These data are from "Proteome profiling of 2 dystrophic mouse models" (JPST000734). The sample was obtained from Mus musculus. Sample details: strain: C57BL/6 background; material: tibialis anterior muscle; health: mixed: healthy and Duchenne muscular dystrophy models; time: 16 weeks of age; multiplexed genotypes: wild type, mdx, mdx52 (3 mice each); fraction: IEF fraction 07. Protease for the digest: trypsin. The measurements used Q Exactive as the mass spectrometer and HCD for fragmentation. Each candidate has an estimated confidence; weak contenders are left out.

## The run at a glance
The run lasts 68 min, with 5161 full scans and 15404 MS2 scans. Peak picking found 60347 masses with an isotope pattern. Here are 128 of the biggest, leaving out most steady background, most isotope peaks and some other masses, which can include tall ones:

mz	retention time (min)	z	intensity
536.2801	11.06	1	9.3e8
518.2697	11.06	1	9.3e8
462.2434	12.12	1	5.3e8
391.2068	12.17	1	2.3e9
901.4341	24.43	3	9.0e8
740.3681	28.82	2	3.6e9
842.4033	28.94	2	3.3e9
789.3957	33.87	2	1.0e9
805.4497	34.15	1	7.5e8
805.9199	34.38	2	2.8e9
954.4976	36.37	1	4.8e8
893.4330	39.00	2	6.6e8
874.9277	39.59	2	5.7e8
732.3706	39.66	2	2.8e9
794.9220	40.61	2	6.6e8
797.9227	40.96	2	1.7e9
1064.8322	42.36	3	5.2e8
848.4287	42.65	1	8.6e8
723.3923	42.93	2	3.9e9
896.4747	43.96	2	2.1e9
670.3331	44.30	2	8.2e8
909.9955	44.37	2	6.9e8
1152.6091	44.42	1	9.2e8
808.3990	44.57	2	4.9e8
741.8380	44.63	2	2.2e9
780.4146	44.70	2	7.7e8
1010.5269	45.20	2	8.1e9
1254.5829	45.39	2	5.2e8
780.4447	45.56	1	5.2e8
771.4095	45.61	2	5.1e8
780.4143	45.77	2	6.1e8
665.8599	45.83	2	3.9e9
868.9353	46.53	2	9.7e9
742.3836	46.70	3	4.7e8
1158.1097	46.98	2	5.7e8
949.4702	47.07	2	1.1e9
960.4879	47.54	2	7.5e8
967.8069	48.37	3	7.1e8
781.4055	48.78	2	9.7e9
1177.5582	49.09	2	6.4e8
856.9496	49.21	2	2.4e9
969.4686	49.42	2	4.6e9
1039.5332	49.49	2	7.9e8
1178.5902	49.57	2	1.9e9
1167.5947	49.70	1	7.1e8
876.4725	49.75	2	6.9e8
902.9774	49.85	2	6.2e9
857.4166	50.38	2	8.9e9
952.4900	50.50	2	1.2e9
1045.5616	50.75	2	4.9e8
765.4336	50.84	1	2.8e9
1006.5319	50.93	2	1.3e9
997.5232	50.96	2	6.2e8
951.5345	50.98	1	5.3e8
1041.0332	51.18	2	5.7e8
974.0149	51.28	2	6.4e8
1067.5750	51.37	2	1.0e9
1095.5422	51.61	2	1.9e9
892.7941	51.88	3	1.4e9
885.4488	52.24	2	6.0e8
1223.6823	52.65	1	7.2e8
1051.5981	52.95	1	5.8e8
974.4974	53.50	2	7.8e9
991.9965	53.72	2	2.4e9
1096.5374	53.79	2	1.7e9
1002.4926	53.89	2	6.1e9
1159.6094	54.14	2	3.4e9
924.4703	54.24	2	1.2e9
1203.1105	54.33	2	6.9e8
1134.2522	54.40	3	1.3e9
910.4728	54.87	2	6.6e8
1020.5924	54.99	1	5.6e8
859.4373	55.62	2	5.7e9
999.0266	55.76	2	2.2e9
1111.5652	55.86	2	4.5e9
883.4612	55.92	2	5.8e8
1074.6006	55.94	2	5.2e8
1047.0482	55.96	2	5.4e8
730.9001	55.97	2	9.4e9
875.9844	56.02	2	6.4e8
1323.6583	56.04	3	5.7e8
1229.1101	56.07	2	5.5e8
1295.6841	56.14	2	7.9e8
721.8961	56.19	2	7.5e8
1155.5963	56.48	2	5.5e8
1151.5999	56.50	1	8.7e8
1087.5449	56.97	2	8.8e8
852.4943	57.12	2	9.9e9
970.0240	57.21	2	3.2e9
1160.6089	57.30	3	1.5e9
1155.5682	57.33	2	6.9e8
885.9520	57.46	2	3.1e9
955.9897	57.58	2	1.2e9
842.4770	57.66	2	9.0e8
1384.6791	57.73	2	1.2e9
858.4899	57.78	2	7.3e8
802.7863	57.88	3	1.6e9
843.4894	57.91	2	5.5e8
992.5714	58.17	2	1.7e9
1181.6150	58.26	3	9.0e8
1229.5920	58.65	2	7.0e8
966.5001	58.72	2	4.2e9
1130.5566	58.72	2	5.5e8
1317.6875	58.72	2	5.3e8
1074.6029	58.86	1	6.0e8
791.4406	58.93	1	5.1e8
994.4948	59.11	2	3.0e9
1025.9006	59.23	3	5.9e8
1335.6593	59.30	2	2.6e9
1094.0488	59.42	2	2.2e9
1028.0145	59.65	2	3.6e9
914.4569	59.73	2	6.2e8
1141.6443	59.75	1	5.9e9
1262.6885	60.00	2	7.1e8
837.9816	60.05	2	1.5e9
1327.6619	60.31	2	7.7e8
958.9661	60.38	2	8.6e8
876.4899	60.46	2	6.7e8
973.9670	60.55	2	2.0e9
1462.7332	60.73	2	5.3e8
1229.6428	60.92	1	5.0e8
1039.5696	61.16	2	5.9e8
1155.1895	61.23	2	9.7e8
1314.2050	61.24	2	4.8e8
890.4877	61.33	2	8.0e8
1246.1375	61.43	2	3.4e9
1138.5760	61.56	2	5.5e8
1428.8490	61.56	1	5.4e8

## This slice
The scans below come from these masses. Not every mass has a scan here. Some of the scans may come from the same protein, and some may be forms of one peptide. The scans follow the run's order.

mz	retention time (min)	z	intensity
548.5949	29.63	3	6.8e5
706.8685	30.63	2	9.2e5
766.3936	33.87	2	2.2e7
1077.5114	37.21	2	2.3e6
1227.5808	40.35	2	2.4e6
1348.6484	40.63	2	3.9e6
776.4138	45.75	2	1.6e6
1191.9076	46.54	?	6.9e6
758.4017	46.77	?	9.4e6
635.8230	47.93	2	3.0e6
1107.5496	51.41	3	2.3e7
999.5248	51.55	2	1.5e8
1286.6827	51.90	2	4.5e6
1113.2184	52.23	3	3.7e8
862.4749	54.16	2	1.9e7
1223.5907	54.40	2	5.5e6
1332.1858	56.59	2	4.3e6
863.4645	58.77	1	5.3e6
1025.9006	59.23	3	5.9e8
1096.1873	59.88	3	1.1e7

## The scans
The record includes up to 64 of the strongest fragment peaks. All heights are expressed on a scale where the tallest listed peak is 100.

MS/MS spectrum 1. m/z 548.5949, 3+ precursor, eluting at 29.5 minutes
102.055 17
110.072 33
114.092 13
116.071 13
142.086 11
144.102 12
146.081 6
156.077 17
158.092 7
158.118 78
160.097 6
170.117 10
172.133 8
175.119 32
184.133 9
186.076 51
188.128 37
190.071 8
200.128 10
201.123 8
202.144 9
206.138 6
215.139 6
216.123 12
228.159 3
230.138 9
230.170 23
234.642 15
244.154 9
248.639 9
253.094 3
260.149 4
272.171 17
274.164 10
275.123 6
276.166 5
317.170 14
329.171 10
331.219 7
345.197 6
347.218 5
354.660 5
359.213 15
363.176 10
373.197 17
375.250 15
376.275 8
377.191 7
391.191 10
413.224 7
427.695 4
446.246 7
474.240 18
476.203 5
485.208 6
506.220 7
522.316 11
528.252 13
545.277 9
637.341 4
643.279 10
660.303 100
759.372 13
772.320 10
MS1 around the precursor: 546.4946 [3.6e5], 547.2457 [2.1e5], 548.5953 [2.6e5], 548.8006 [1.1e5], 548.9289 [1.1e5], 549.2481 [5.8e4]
Top candidate: (+229.16)-DEADVLEDDRTH (prob. 99%)
What each peak is: 102.055 = Imm-E; 110.072 = Imm-H; 156.077 = y1; 230.170 = cleaved tag; 345.197 = b1; 413.224 = y3; 446.246 = a2; 474.240 = b2; 528.252 = y4; 545.277 = b3; 643.279 = y5; 660.303 = b4; 759.372 = b5; 772.320 = y6

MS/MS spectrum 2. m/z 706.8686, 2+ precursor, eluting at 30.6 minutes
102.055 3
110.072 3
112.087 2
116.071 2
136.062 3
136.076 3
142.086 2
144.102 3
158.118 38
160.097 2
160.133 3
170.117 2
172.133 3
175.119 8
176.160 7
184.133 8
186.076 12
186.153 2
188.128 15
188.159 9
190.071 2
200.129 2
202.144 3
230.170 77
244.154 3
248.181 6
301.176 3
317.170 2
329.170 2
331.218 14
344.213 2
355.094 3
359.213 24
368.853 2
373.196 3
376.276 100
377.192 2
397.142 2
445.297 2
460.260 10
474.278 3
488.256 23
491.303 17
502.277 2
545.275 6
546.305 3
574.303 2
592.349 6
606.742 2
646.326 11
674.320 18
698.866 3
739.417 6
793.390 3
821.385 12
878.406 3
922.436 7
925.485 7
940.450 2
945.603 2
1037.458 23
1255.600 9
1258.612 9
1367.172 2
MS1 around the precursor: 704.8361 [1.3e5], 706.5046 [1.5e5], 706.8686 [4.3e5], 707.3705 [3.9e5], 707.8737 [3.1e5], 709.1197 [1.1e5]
Top candidate: (+229.16)-EEGEFTDK(+229.16) (prob. 99%)
What each peak is: 102.055 = Imm-E; 230.170 = cleaved tag; 331.218 = a1; 359.213 = b1; 376.276 = y1; 460.260 = a2; 474.278 = y2-NH3; 488.256 = b2; 491.303 = y2; 545.275 = b3; 592.349 = y3; 646.326 = a4; 674.320 = b4; 739.417 = y4; 793.390 = a5; 821.385 = b5; 922.436 = b6; 925.485 = y6; 1037.458 = b7

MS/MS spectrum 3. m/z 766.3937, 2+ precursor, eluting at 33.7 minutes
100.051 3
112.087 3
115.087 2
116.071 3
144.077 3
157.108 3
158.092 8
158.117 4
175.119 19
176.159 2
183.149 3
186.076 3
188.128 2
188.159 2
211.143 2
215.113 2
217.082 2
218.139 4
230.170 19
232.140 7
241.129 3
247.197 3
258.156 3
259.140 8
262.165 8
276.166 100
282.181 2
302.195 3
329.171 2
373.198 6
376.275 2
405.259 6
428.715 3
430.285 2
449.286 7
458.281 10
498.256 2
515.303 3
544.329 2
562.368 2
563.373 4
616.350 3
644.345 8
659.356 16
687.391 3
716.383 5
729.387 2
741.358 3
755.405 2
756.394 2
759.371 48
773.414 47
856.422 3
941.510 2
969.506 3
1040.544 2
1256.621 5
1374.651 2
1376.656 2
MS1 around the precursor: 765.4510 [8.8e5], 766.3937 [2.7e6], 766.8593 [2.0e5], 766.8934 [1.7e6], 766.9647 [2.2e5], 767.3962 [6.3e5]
Top candidate: (+229.16)-K(+100.02)GEDPLATDTR (prob. 90%)
What each peak is: 112.087 = Imm-R-NH3; 157.108 = y1-H2O; 158.092 = y1-NH3; 175.119 = y1; 183.149 = internal PL-CO; 211.143 = internal PL; 217.082 = internal TD; 230.170 = cleaved tag; 258.156 = y2-H2O; 259.140 = y2-NH3; 276.166 = y2; 282.181 = internal PLA; 428.715 = b5++; 430.285 = a1; 458.281 = b1; 498.256 = internal PLATD; 515.303 = b2; 616.350 = a3; 644.345 = b3; 741.358 = b4-H2O; 755.405 = y7-H2O; 756.394 = y7-NH3; 759.371 = b4; 773.414 = y7; 856.422 = b5; 941.510 = a6; 969.506 = b6; 1040.544 = b7; 1256.621 = b9

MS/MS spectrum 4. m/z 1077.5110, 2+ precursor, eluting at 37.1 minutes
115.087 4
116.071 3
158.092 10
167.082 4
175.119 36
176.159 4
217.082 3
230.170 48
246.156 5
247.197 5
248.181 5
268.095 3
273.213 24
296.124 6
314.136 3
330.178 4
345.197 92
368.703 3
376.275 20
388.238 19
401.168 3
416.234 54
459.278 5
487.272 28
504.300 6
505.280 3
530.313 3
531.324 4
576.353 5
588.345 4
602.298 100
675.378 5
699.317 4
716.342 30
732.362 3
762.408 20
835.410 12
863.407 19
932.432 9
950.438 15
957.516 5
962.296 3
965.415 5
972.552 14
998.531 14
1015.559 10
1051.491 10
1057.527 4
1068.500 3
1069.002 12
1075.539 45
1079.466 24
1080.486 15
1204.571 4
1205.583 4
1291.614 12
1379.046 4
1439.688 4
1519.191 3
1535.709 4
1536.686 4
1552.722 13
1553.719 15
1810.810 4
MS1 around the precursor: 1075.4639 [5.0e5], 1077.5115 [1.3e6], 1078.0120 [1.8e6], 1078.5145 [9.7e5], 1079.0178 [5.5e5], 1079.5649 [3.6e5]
Top candidate: (+229.16)-N(+0.98)AADNFSEPSESSGAITAR (prob. 99%)
What each peak is: 158.092 = y1-NH3; 175.119 = y1; 217.082 = internal SE; 230.170 = cleaved tag; 246.156 = y2; 296.124 = internal SEP-H2O; 314.136 = internal SEP; 330.178 = y3-NH3; 345.197 = b1; 388.238 = a2; 401.168 = internal SEPS; 416.234 = b2; 459.278 = a3; 487.272 = b3; 531.324 = y5; 588.345 = y6; 602.298 = b4; 675.378 = y7; 699.317 = b5-NH3; 716.342 = b5; 762.408 = y8; 835.410 = a6; 863.407 = b6; 932.432 = b7-H2O; 950.438 = b7; 1057.527 = y11-H2O; 1068.500 = precursor-H2O++; 1069.002 = precursor-NH3++; 1075.539 = y11; 1204.571 = y12; 1205.583 = y12 M+1; 1291.614 = y13; 1535.709 = y15-NH3; 1552.722 = y15; 1553.719 = y15 M+1

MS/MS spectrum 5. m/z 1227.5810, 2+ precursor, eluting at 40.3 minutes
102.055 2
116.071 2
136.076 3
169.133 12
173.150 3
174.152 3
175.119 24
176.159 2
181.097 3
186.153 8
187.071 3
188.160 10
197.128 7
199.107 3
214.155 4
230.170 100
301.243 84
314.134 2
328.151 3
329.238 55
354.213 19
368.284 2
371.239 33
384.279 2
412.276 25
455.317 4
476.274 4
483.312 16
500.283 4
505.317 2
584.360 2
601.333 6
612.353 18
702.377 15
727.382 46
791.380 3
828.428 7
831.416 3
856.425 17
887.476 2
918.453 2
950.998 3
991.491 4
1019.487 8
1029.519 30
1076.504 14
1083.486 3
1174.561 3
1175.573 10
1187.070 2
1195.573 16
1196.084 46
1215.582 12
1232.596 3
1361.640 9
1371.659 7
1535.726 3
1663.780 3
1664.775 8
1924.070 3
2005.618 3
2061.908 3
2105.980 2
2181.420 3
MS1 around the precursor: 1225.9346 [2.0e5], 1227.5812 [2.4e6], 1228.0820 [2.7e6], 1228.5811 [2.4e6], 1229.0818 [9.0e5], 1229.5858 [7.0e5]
Top candidate: (+229.16)-VM(+15.99)AEN(+0.98)EYGVGEPTETTEPVR (prob. 95%)
What each peak is: 102.055 = Imm-E; 136.076 = Imm-Y; 169.133 = internal PV-CO; 175.119 = y1; 181.097 = internal PT-H2O; 187.071 = internal GE; 197.128 = internal PV; 199.107 = internal PT; 230.170 = cleaved tag; 301.243 = a1; 328.151 = internal EPT; 329.238 = b1; 354.213 = y3-NH3; 371.239 = y3; 412.276 = b2-CH4SO; 476.274 = b2; 483.312 = b3-CH4SO; 500.283 = y4; 601.333 = y5; 612.353 = b4-CH4SO; 702.377 = y6; 727.382 = b5-CH4SO; 791.380 = b5; 831.416 = y7; 856.425 = b6-CH4SO; 1019.487 = b7-CH4SO; 1029.519 = y9; 1076.504 = b8-CH4SO; 1083.486 = b7; 1175.573 = b9-CH4SO; 1195.573 = precursor-CH4SO++; 1196.084 = precursor-CH4SO++ M+1; 1215.582 = y11; 1232.596 = b10-CH4SO; 1361.640 = b11-CH4SO; 1663.780 = y15

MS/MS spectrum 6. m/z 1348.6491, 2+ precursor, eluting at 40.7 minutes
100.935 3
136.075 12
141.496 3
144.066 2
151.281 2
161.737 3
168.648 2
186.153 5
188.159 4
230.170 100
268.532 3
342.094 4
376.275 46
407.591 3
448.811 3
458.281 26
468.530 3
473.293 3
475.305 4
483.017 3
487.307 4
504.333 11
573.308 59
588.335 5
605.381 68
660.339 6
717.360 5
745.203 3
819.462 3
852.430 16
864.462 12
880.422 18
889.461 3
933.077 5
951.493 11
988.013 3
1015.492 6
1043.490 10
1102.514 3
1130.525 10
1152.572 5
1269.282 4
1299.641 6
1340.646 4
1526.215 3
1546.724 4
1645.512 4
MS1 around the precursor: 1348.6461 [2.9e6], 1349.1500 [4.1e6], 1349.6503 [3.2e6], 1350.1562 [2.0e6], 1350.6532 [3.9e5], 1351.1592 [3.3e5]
Top candidate: (+229.16)-K(+100.02)DSGYYSLTAENSSGSDTQK(+229.16) (prob. 90%)
What each peak is: 136.075 = Imm-Y; 230.170 = cleaved tag; 376.275 = y1; 458.281 = b1; 487.307 = y2-NH3; 504.333 = y2; 573.308 = b2; 605.381 = y3; 660.339 = b3; 717.360 = b4; 852.430 = a5; 864.462 = y6; 880.422 = b5; 951.493 = y7; 1015.492 = a6; 1043.490 = b6; 1130.525 = b7; 1152.572 = y9

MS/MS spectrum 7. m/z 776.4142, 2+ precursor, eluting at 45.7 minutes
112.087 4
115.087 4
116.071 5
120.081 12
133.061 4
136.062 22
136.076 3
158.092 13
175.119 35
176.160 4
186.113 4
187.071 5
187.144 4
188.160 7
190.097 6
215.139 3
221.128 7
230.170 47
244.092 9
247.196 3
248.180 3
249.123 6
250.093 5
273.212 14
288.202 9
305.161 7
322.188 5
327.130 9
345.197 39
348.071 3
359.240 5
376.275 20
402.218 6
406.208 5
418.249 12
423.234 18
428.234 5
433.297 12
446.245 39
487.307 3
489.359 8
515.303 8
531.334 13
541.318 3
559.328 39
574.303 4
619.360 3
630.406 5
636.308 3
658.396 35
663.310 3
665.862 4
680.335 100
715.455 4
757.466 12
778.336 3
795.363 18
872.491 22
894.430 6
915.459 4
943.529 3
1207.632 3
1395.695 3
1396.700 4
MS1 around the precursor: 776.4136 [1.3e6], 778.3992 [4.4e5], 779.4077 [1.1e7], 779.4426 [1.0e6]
Top candidate: (+229.16)-DTIVVN(+0.98)AGETFR (prob. 99%)
What each peak is: 112.087 = Imm-R-NH3; 120.081 = Imm-F; 158.092 = y1-NH3; 175.119 = y1; 187.071 = internal N(+0.98)A; 187.144 = internal TI-CO; 215.139 = internal TI; 221.128 = internal TF-CO; 230.170 = cleaved tag; 244.092 = internal N(+0.98)AG; 249.123 = internal TF; 305.161 = y2-NH3; 322.188 = y2; 345.197 = b1; 406.208 = y3-NH3; 418.249 = a2; 423.234 = y3; 428.234 = b2-H2O; 446.245 = b2; 531.334 = a3; 541.318 = b3-H2O; 559.328 = b3; 630.406 = a4; 658.396 = b4; 663.310 = y6-NH3; 680.335 = y6; 757.466 = b5; 778.336 = y7-NH3; 795.363 = y7; 872.491 = b6; 894.430 = y8; 943.529 = b7; 1207.632 = y11

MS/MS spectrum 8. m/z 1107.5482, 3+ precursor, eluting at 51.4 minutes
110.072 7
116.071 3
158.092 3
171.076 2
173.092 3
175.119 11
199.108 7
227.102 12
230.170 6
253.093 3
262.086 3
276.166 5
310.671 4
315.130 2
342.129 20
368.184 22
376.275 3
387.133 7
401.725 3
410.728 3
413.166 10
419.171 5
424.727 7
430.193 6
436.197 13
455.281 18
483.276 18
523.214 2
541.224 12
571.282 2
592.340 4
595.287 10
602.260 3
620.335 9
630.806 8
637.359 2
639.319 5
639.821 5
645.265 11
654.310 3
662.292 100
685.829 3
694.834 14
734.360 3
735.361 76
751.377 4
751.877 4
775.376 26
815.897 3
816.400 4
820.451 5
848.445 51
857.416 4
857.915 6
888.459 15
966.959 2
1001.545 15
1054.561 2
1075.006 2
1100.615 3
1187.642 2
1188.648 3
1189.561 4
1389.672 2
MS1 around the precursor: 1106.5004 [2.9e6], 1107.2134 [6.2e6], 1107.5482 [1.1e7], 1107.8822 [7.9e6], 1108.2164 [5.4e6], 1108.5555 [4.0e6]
Top candidate: (+229.16)-DGVHDIPEDAQ(-17.03)LETAENSSVIIIPEC(+57.02)TR (prob. 65%)
What each peak is: 110.072 = Imm-H; 158.092 = y1-NH3; 173.092 = internal TA; 175.119 = y1; 199.108 = internal PE-CO; 227.102 = internal PE; 230.170 = cleaved tag; 253.093 = internal HD; 262.086 = internal C(+57.02)T; 276.166 = y2; 310.671 = b4-H2O++; 315.130 = internal AEN; 342.129 = internal PED; 368.184 = b5-H2O++; 387.133 = internal PEC(+57.02); 413.166 = internal PEDA; 419.171 = y3-NH3; 424.727 = b6-H2O++; 436.197 = y3; 483.276 = b3-H2O; 595.287 = b9-H2O++; 620.335 = b4-H2O; 630.806 = b10-H2O++; 645.265 = y5-NH3; 662.292 = y5; 735.361 = b5-H2O; 751.877 = b12++; 775.376 = y6; 848.445 = b6-H2O; 857.915 = b14-H2O++; 888.459 = y7; 966.959 = b16++; 1001.545 = y8; 1100.615 = y9; 1187.642 = y10; 1188.648 = y10 M+1; 1189.561 = b9-H2O

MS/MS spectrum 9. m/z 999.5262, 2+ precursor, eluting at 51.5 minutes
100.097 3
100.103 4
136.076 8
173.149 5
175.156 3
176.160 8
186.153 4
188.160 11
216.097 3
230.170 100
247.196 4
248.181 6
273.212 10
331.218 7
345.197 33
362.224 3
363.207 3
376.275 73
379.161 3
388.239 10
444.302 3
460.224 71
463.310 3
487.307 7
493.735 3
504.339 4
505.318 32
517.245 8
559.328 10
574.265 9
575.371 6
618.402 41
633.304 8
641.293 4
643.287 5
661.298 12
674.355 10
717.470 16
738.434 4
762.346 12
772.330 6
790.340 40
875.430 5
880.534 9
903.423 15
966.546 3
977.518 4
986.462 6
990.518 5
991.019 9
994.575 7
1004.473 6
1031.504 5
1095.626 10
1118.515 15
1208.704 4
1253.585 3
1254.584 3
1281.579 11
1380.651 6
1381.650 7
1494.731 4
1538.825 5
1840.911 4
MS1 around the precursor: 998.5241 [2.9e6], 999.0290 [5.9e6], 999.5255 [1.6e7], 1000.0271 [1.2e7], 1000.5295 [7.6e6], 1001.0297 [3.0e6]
Top candidate: (+229.16)-DDGGSEITNYVLEK(+229.16) (prob. 99%)
What each peak is: 136.076 = Imm-Y; 216.097 = internal TN; 230.170 = cleaved tag; 345.197 = b1; 376.275 = y1; 379.161 = internal TNY; 460.224 = b2; 487.307 = y2-H2O; 505.318 = y2; 517.245 = b3; 574.265 = b4; 618.402 = y3; 633.304 = a5; 643.287 = b5-H2O; 661.298 = b5; 717.470 = y4; 762.346 = a6; 772.330 = b6-H2O; 790.340 = b6; 875.430 = a7; 880.534 = y5; 903.423 = b7; 986.462 = b8-H2O; 990.518 = precursor-H2O++; 991.019 = precursor-NH3++; 994.575 = y6; 1004.473 = b8; 1095.626 = y7; 1118.515 = b9; 1208.704 = y8; 1253.585 = a10; 1254.584 = a10 M+1; 1281.579 = b10; 1380.651 = b11; 1381.650 = b11 M+1; 1538.825 = y12

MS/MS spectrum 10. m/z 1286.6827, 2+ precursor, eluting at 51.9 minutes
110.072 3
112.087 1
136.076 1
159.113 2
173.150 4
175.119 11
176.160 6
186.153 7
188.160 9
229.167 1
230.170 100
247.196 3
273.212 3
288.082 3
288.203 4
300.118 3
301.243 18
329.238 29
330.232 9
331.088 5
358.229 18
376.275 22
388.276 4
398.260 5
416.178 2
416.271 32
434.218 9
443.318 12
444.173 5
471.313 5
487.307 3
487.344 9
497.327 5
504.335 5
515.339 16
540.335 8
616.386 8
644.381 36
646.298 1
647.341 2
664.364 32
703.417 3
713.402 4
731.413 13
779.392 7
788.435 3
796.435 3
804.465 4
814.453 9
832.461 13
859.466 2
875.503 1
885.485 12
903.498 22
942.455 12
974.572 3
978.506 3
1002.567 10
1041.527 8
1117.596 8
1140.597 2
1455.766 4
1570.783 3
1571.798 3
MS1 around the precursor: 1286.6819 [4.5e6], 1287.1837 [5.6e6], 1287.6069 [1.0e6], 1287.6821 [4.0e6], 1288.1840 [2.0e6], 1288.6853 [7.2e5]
Top candidate: (+229.16)-VSVESTAVN(+0.98)TTLVVYDC(+57.02)QK(+229.16) (prob. 99%)
What each peak is: 136.076 = Imm-Y; 230.170 = cleaved tag; 301.243 = a1; 329.238 = b1; 376.275 = y1; 388.276 = a2; 398.260 = b2-H2O; 416.271 = b2; 487.307 = y2-NH3; 487.344 = a3; 497.327 = b3-H2O; 504.335 = y2; 515.339 = b3; 616.386 = a4; 644.381 = b4; 647.341 = y3-NH3; 664.364 = y3; 703.417 = a5; 713.402 = b5-H2O; 731.413 = b5; 779.392 = y4; 804.465 = a6; 814.453 = b6-H2O; 832.461 = b6; 875.503 = a7; 885.485 = b7-H2O; 903.498 = b7; 942.455 = y5; 974.572 = a8; 1002.567 = b8; 1041.527 = y6; 1117.596 = b9; 1140.597 = y7; 1455.766 = y10

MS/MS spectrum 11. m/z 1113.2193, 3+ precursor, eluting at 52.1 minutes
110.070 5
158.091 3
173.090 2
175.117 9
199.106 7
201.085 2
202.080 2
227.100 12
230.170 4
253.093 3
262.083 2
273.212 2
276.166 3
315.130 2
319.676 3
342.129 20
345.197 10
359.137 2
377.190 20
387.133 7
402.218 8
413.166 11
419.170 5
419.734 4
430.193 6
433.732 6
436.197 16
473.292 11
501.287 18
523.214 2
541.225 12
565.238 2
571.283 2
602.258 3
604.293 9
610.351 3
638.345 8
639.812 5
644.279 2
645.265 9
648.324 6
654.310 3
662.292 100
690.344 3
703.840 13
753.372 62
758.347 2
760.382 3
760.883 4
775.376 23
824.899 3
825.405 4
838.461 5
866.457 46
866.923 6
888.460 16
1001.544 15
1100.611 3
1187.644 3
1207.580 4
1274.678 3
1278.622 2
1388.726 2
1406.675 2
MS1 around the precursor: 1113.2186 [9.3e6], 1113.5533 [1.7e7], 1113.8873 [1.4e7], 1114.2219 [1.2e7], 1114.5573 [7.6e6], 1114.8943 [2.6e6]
Top candidate: (+229.16)-DGVHDIPEDAQLETAENSSVIIIPEC(+57.02)TR (prob. 99%)
What each peak is: 110.070 = Imm-H; 158.091 = y1-NH3; 173.090 = internal TA; 175.117 = y1; 199.106 = internal PE-CO; 201.085 = internal AE; 202.080 = internal NS; 227.100 = internal PE; 230.170 = cleaved tag; 253.093 = internal HD; 262.083 = internal C(+57.02)T; 276.166 = y2; 315.130 = internal DAQ; 319.676 = b4++; 342.129 = internal PED; 345.197 = b1; 377.190 = b5++; 387.133 = internal PEC(+57.02); 402.218 = b2; 413.166 = internal PEDA; 419.170 = y3-NH3; 433.732 = b6++; 436.197 = y3; 473.292 = a3; 501.287 = b3; 541.225 = internal PEDAQ; 565.238 = y4; 604.293 = b9++; 610.351 = a4; 638.345 = b4; 639.812 = b10++; 644.279 = y5-H2O; 645.265 = y5-NH3; 654.310 = internal PEDAQL; 662.292 = y5; 703.840 = b11++; 753.372 = b5; 758.347 = y6-NH3; 760.382 = b12++; 760.883 = b12++ M+1; 775.376 = y6; 824.899 = b13++; 825.405 = b13++ M+1; 838.461 = a6; 866.457 = b6; 888.460 = y7; 1001.544 = y8; 1100.611 = y9; 1187.644 = y10; 1207.580 = b9; 1274.678 = y11; 1278.622 = b10; 1388.726 = y12; 1406.675 = b11

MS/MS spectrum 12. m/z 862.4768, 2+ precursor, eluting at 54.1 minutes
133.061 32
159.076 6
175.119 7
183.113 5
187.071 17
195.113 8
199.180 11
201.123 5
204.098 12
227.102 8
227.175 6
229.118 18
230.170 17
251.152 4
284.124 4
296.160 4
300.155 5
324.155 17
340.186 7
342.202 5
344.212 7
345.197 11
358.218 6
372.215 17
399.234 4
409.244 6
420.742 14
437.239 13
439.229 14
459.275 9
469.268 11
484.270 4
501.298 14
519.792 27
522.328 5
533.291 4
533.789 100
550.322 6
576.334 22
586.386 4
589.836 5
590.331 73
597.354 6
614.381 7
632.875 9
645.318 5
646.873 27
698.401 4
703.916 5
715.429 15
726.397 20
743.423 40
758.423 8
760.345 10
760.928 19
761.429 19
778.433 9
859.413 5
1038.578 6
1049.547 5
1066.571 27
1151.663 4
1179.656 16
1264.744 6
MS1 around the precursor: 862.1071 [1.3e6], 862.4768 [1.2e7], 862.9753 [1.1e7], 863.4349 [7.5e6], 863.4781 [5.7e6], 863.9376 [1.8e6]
Top candidate: (+229.16)-DRLEPPELILDAN (prob. 99%)
What each peak is: 133.061 = y1; 187.071 = y2-NH3; 195.113 = internal PP; 199.180 = internal LI-CO; 201.123 = internal LD-CO; 204.098 = y2; 227.102 = internal EP; 227.175 = internal LI; 229.118 = internal LD; 230.170 = cleaved tag; 300.155 = internal LDA; 324.155 = internal EPP; 340.186 = internal LEP; 342.202 = internal ILD; 345.197 = b1; 399.234 = internal RLE; 437.239 = internal LEPP; 469.268 = b6++; 484.270 = b2-NH3; 501.298 = b2; 533.789 = b7++; 550.322 = internal PPELI; 586.386 = a3; 590.331 = b8++; 597.354 = b3-NH3; 614.381 = b3; 646.873 = b9++; 715.429 = a4; 726.397 = b4-NH3; 743.423 = b4; 760.928 = b11++; 761.429 = b11++ M+1; 1038.578 = a7; 1049.547 = b7-NH3; 1066.571 = b7; 1151.663 = a8; 1179.656 = b8

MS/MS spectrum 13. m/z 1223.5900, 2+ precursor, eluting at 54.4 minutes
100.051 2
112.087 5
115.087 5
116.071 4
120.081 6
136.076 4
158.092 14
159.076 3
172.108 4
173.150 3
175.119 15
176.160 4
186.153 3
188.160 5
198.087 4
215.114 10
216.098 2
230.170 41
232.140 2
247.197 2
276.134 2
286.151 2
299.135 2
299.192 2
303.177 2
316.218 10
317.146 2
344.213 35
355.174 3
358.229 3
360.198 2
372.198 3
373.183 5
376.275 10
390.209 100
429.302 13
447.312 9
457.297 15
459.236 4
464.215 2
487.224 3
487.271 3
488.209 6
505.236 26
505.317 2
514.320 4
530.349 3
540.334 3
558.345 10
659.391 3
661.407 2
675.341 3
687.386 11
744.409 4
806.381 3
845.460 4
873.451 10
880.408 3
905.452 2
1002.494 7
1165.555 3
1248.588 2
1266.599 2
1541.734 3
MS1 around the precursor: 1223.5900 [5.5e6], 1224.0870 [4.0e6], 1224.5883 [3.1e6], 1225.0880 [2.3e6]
Top candidate: (+229.16)-NLTEGEEYTFQVMAVN(+0.98)SAGR (prob. 99%)
What each peak is: 112.087 = Imm-R-NH3; 120.081 = Imm-F; 136.076 = Imm-Y; 158.092 = y1-NH3; 159.076 = internal SA; 175.119 = y1; 198.087 = internal SAG-H2O; 215.114 = y2-NH3; 216.098 = internal SAG; 230.170 = cleaved tag; 232.140 = y2; 276.134 = internal FQ; 286.151 = y3-NH3; 303.177 = y3; 316.218 = a1; 344.213 = b1; 372.198 = y4-H2O; 373.183 = y4-NH3; 390.209 = y4; 429.302 = a2; 457.297 = b2; 487.224 = y5-H2O; 488.209 = y5-NH3; 505.236 = y5; 530.349 = a3; 540.334 = b3-H2O; 558.345 = b3; 659.391 = a4; 675.341 = y7; 687.386 = b4; 744.409 = b5; 806.381 = y8; 845.460 = a6; 873.451 = b6; 880.408 = y16++; 905.452 = y9; 1002.494 = b7; 1165.555 = b8; 1248.588 = b9-H2O; 1266.599 = b9; 1541.734 = b11

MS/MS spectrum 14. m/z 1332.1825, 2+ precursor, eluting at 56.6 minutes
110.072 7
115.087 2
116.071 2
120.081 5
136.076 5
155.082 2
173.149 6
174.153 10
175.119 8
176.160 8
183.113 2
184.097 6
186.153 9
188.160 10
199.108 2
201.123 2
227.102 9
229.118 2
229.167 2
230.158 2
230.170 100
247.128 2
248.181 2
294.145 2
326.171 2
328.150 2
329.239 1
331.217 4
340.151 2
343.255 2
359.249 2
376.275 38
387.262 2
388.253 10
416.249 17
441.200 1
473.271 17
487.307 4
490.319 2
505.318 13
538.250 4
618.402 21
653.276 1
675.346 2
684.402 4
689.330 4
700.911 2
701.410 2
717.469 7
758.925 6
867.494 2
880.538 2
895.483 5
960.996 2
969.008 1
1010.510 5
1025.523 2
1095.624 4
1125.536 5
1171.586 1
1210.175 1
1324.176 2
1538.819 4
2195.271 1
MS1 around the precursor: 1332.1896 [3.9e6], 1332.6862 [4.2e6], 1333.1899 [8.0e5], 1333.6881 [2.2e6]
Compared with scan 9, the neutral mass is about 665.31 Da heavier. Recurring here: that scan's y1, y2, y3, y4, y5, y7 and y12. Shifted by that mass: that scan's b1 to 1010.510 (b6 here), b2 to 1125.536 (b7 here).
Top candidate: (+229.16)-WGPPK(+100.02)DDGGSEITNYVLEK(+229.16) (prob. 90%)
What each peak is: 136.076 = Imm-Y; 230.170 = cleaved tag; 359.249 = y1-NH3; 376.275 = y1; 388.253 = a1; 416.249 = b1; 441.200 = internal PK(+100.02)D; 473.271 = b2; 487.307 = y2-H2O; 505.318 = y2; 538.250 = internal PPK(+100.02)D; 618.402 = y3; 653.276 = internal PPK(+100.02)DD; 717.469 = y4; 867.494 = a5; 880.538 = y5; 895.483 = b5; 1010.510 = b6; 1095.624 = y7; 1125.536 = b7; 1538.819 = y12

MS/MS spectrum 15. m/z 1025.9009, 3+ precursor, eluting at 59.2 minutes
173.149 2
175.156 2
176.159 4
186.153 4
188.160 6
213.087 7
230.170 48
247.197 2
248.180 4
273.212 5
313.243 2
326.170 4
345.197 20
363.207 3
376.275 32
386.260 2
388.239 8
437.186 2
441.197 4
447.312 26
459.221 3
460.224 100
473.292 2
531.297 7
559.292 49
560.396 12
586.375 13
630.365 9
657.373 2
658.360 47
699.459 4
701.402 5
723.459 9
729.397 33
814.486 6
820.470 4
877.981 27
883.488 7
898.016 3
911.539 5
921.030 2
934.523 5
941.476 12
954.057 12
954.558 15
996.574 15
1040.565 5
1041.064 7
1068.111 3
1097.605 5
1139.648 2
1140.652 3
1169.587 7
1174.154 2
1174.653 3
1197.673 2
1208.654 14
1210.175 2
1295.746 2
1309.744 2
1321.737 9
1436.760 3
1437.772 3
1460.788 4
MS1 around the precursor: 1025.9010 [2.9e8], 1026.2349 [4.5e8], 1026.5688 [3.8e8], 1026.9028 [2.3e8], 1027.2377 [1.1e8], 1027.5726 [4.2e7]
Top candidate: (+229.16)-DDVVAPDLDLK(+229.16)DLPDLC(+57.02)YLAK(+229.16) (prob. 99%)
What each peak is: 213.087 = internal PD; 230.170 = cleaved tag; 326.170 = internal PDL; 345.197 = b1; 376.275 = y1; 437.186 = internal LC(+57.02)Y; 441.197 = internal PDLD; 447.312 = y2; 460.224 = b2; 473.292 = internal K(+229.16)D; 531.297 = a3; 559.292 = b3; 560.396 = y3; 586.375 = internal DLK(+229.16); 630.365 = a4; 658.360 = b4; 699.459 = internal LDLK(+229.16); 701.402 = a5; 723.459 = y4; 729.397 = b5; 820.470 = b11++; 877.981 = b12++; 883.488 = y5; 911.539 = internal PDLDLK(+229.16); 934.523 = b13++; 941.476 = b7; 954.057 = y12++; 954.558 = y12++ M+1; 996.574 = y6; 1040.565 = b15++; 1041.064 = b15++ M+1; 1068.111 = y14++; 1169.587 = b9; 1174.154 = y16++; 1174.653 = y16++ M+1; 1208.654 = y8; 1321.737 = y9; 1436.760 = y10; 1437.772 = y10 M+1

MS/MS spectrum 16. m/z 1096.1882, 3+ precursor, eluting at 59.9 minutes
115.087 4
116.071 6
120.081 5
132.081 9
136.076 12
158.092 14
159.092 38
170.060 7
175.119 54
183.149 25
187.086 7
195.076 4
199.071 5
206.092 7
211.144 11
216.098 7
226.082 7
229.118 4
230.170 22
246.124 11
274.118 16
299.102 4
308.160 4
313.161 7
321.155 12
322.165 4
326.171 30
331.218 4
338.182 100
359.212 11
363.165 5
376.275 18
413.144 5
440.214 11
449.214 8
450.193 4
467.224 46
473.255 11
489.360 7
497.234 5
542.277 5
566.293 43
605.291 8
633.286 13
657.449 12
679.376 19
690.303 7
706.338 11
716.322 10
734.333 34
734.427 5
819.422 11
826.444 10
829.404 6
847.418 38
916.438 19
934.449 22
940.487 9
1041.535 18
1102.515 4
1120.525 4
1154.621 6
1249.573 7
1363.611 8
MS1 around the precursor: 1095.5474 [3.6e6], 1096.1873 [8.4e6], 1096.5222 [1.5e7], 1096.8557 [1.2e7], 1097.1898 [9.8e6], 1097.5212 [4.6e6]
Top candidate: (+229.16)-ENC(+57.02)TISWENPLDNGGSEITNFIVEYR (prob. 99%)
What each peak is: 120.081 = Imm-F; 136.076 = Imm-Y; 158.092 = y1-NH3; 159.092 = Imm-W; 175.119 = y1; 183.149 = internal PL-CO; 211.144 = internal PL; 216.098 = internal TN; 229.118 = internal LD; 230.170 = cleaved tag; 246.124 = internal SW-CO; 274.118 = internal SW; 321.155 = y2-NH3; 326.171 = internal PLD; 331.218 = a1; 338.182 = y2; 359.212 = b1; 363.165 = internal TNF; 440.214 = internal NPLD; 449.214 = y3-H2O; 450.193 = y3-NH3; 467.224 = y3; 473.255 = b2; 497.234 = internal PLDNG; 566.293 = y4; 605.291 = a3; 633.286 = b3; 679.376 = y5; 706.338 = a4; 716.322 = b4-H2O; 734.333 = b4; 819.422 = a5; 826.444 = y6; 829.404 = b5-H2O; 847.418 = b5; 916.438 = b6-H2O; 934.449 = b6; 940.487 = y7; 1041.535 = y8; 1102.515 = b7-H2O; 1120.525 = b7; 1154.621 = y9; 1249.573 = b8; 1363.611 = b9

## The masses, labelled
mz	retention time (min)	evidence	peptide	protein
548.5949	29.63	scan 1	(+229.16)-DEADVLEDDRTH	Ttn
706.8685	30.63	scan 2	(+229.16)-EEGEFTDK(+229.16)	Ttn
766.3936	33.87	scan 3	(+229.16)-K(+100.02)GEDPLATDTR	Ttn
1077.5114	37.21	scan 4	(+229.16)-N(+0.98)AADNFSEPSESSGAITAR	Ttn
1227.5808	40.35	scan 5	(+229.16)-VM(+15.99)AEN(+0.98)EYGVGEPTETTEPVR	Ttn
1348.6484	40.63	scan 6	(+229.16)-K(+100.02)DSGYYSLTAENSSGSDTQK(+229.16)	Ttn
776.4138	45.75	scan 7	(+229.16)-DTIVVN(+0.98)AGETFR	Ttn
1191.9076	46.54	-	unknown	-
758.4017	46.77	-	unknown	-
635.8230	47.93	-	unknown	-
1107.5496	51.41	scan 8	(+229.16)-DGVHDIPEDAQ(-17.03)LETAENSSVIIIPEC(+57.02)TR (uncertain)	Ttn, if the peptide is right
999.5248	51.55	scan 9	(+229.16)-DDGGSEITNYVLEK(+229.16)	Ttn
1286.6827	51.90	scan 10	(+229.16)-VSVESTAVN(+0.98)TTLVVYDC(+57.02)QK(+229.16)	Ttn
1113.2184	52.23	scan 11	(+229.16)-DGVHDIPEDAQLETAENSSVIIIPEC(+57.02)TR	Ttn
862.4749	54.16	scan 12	(+229.16)-DRLEPPELILDAN	Ttn
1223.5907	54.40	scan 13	(+229.16)-NLTEGEEYTFQVMAVN(+0.98)SAGR	Ttn
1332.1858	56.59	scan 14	(+229.16)-WGPPK(+100.02)DDGGSEITNYVLEK(+229.16)	Ttn
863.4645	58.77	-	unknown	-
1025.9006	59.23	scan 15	(+229.16)-DDVVAPDLDLK(+229.16)DLPDLC(+57.02)YLAK(+229.16)	Ttn
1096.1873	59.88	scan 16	(+229.16)-ENC(+57.02)TISWENPLDNGGSEITNFIVEYR	Ttn

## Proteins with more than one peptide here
- Scans 1, 2, 3, 4, 5, 6, 7, 9, 10, 11, 12, 13, 14, 15 and 16: 15 peptides of Titin (Ttn, A2ASS6). These scans cover residues 17645-17672, 18644-18655, 19000-19012, 19805-19830, 20753-20772, 21764-21784, 21807-21836, 21886-21904, 22730-22749, 22815-22834, 25422-25433, 25850-25857 and 26470-26488 of its 35213 residues. Scan 8 may belong here too.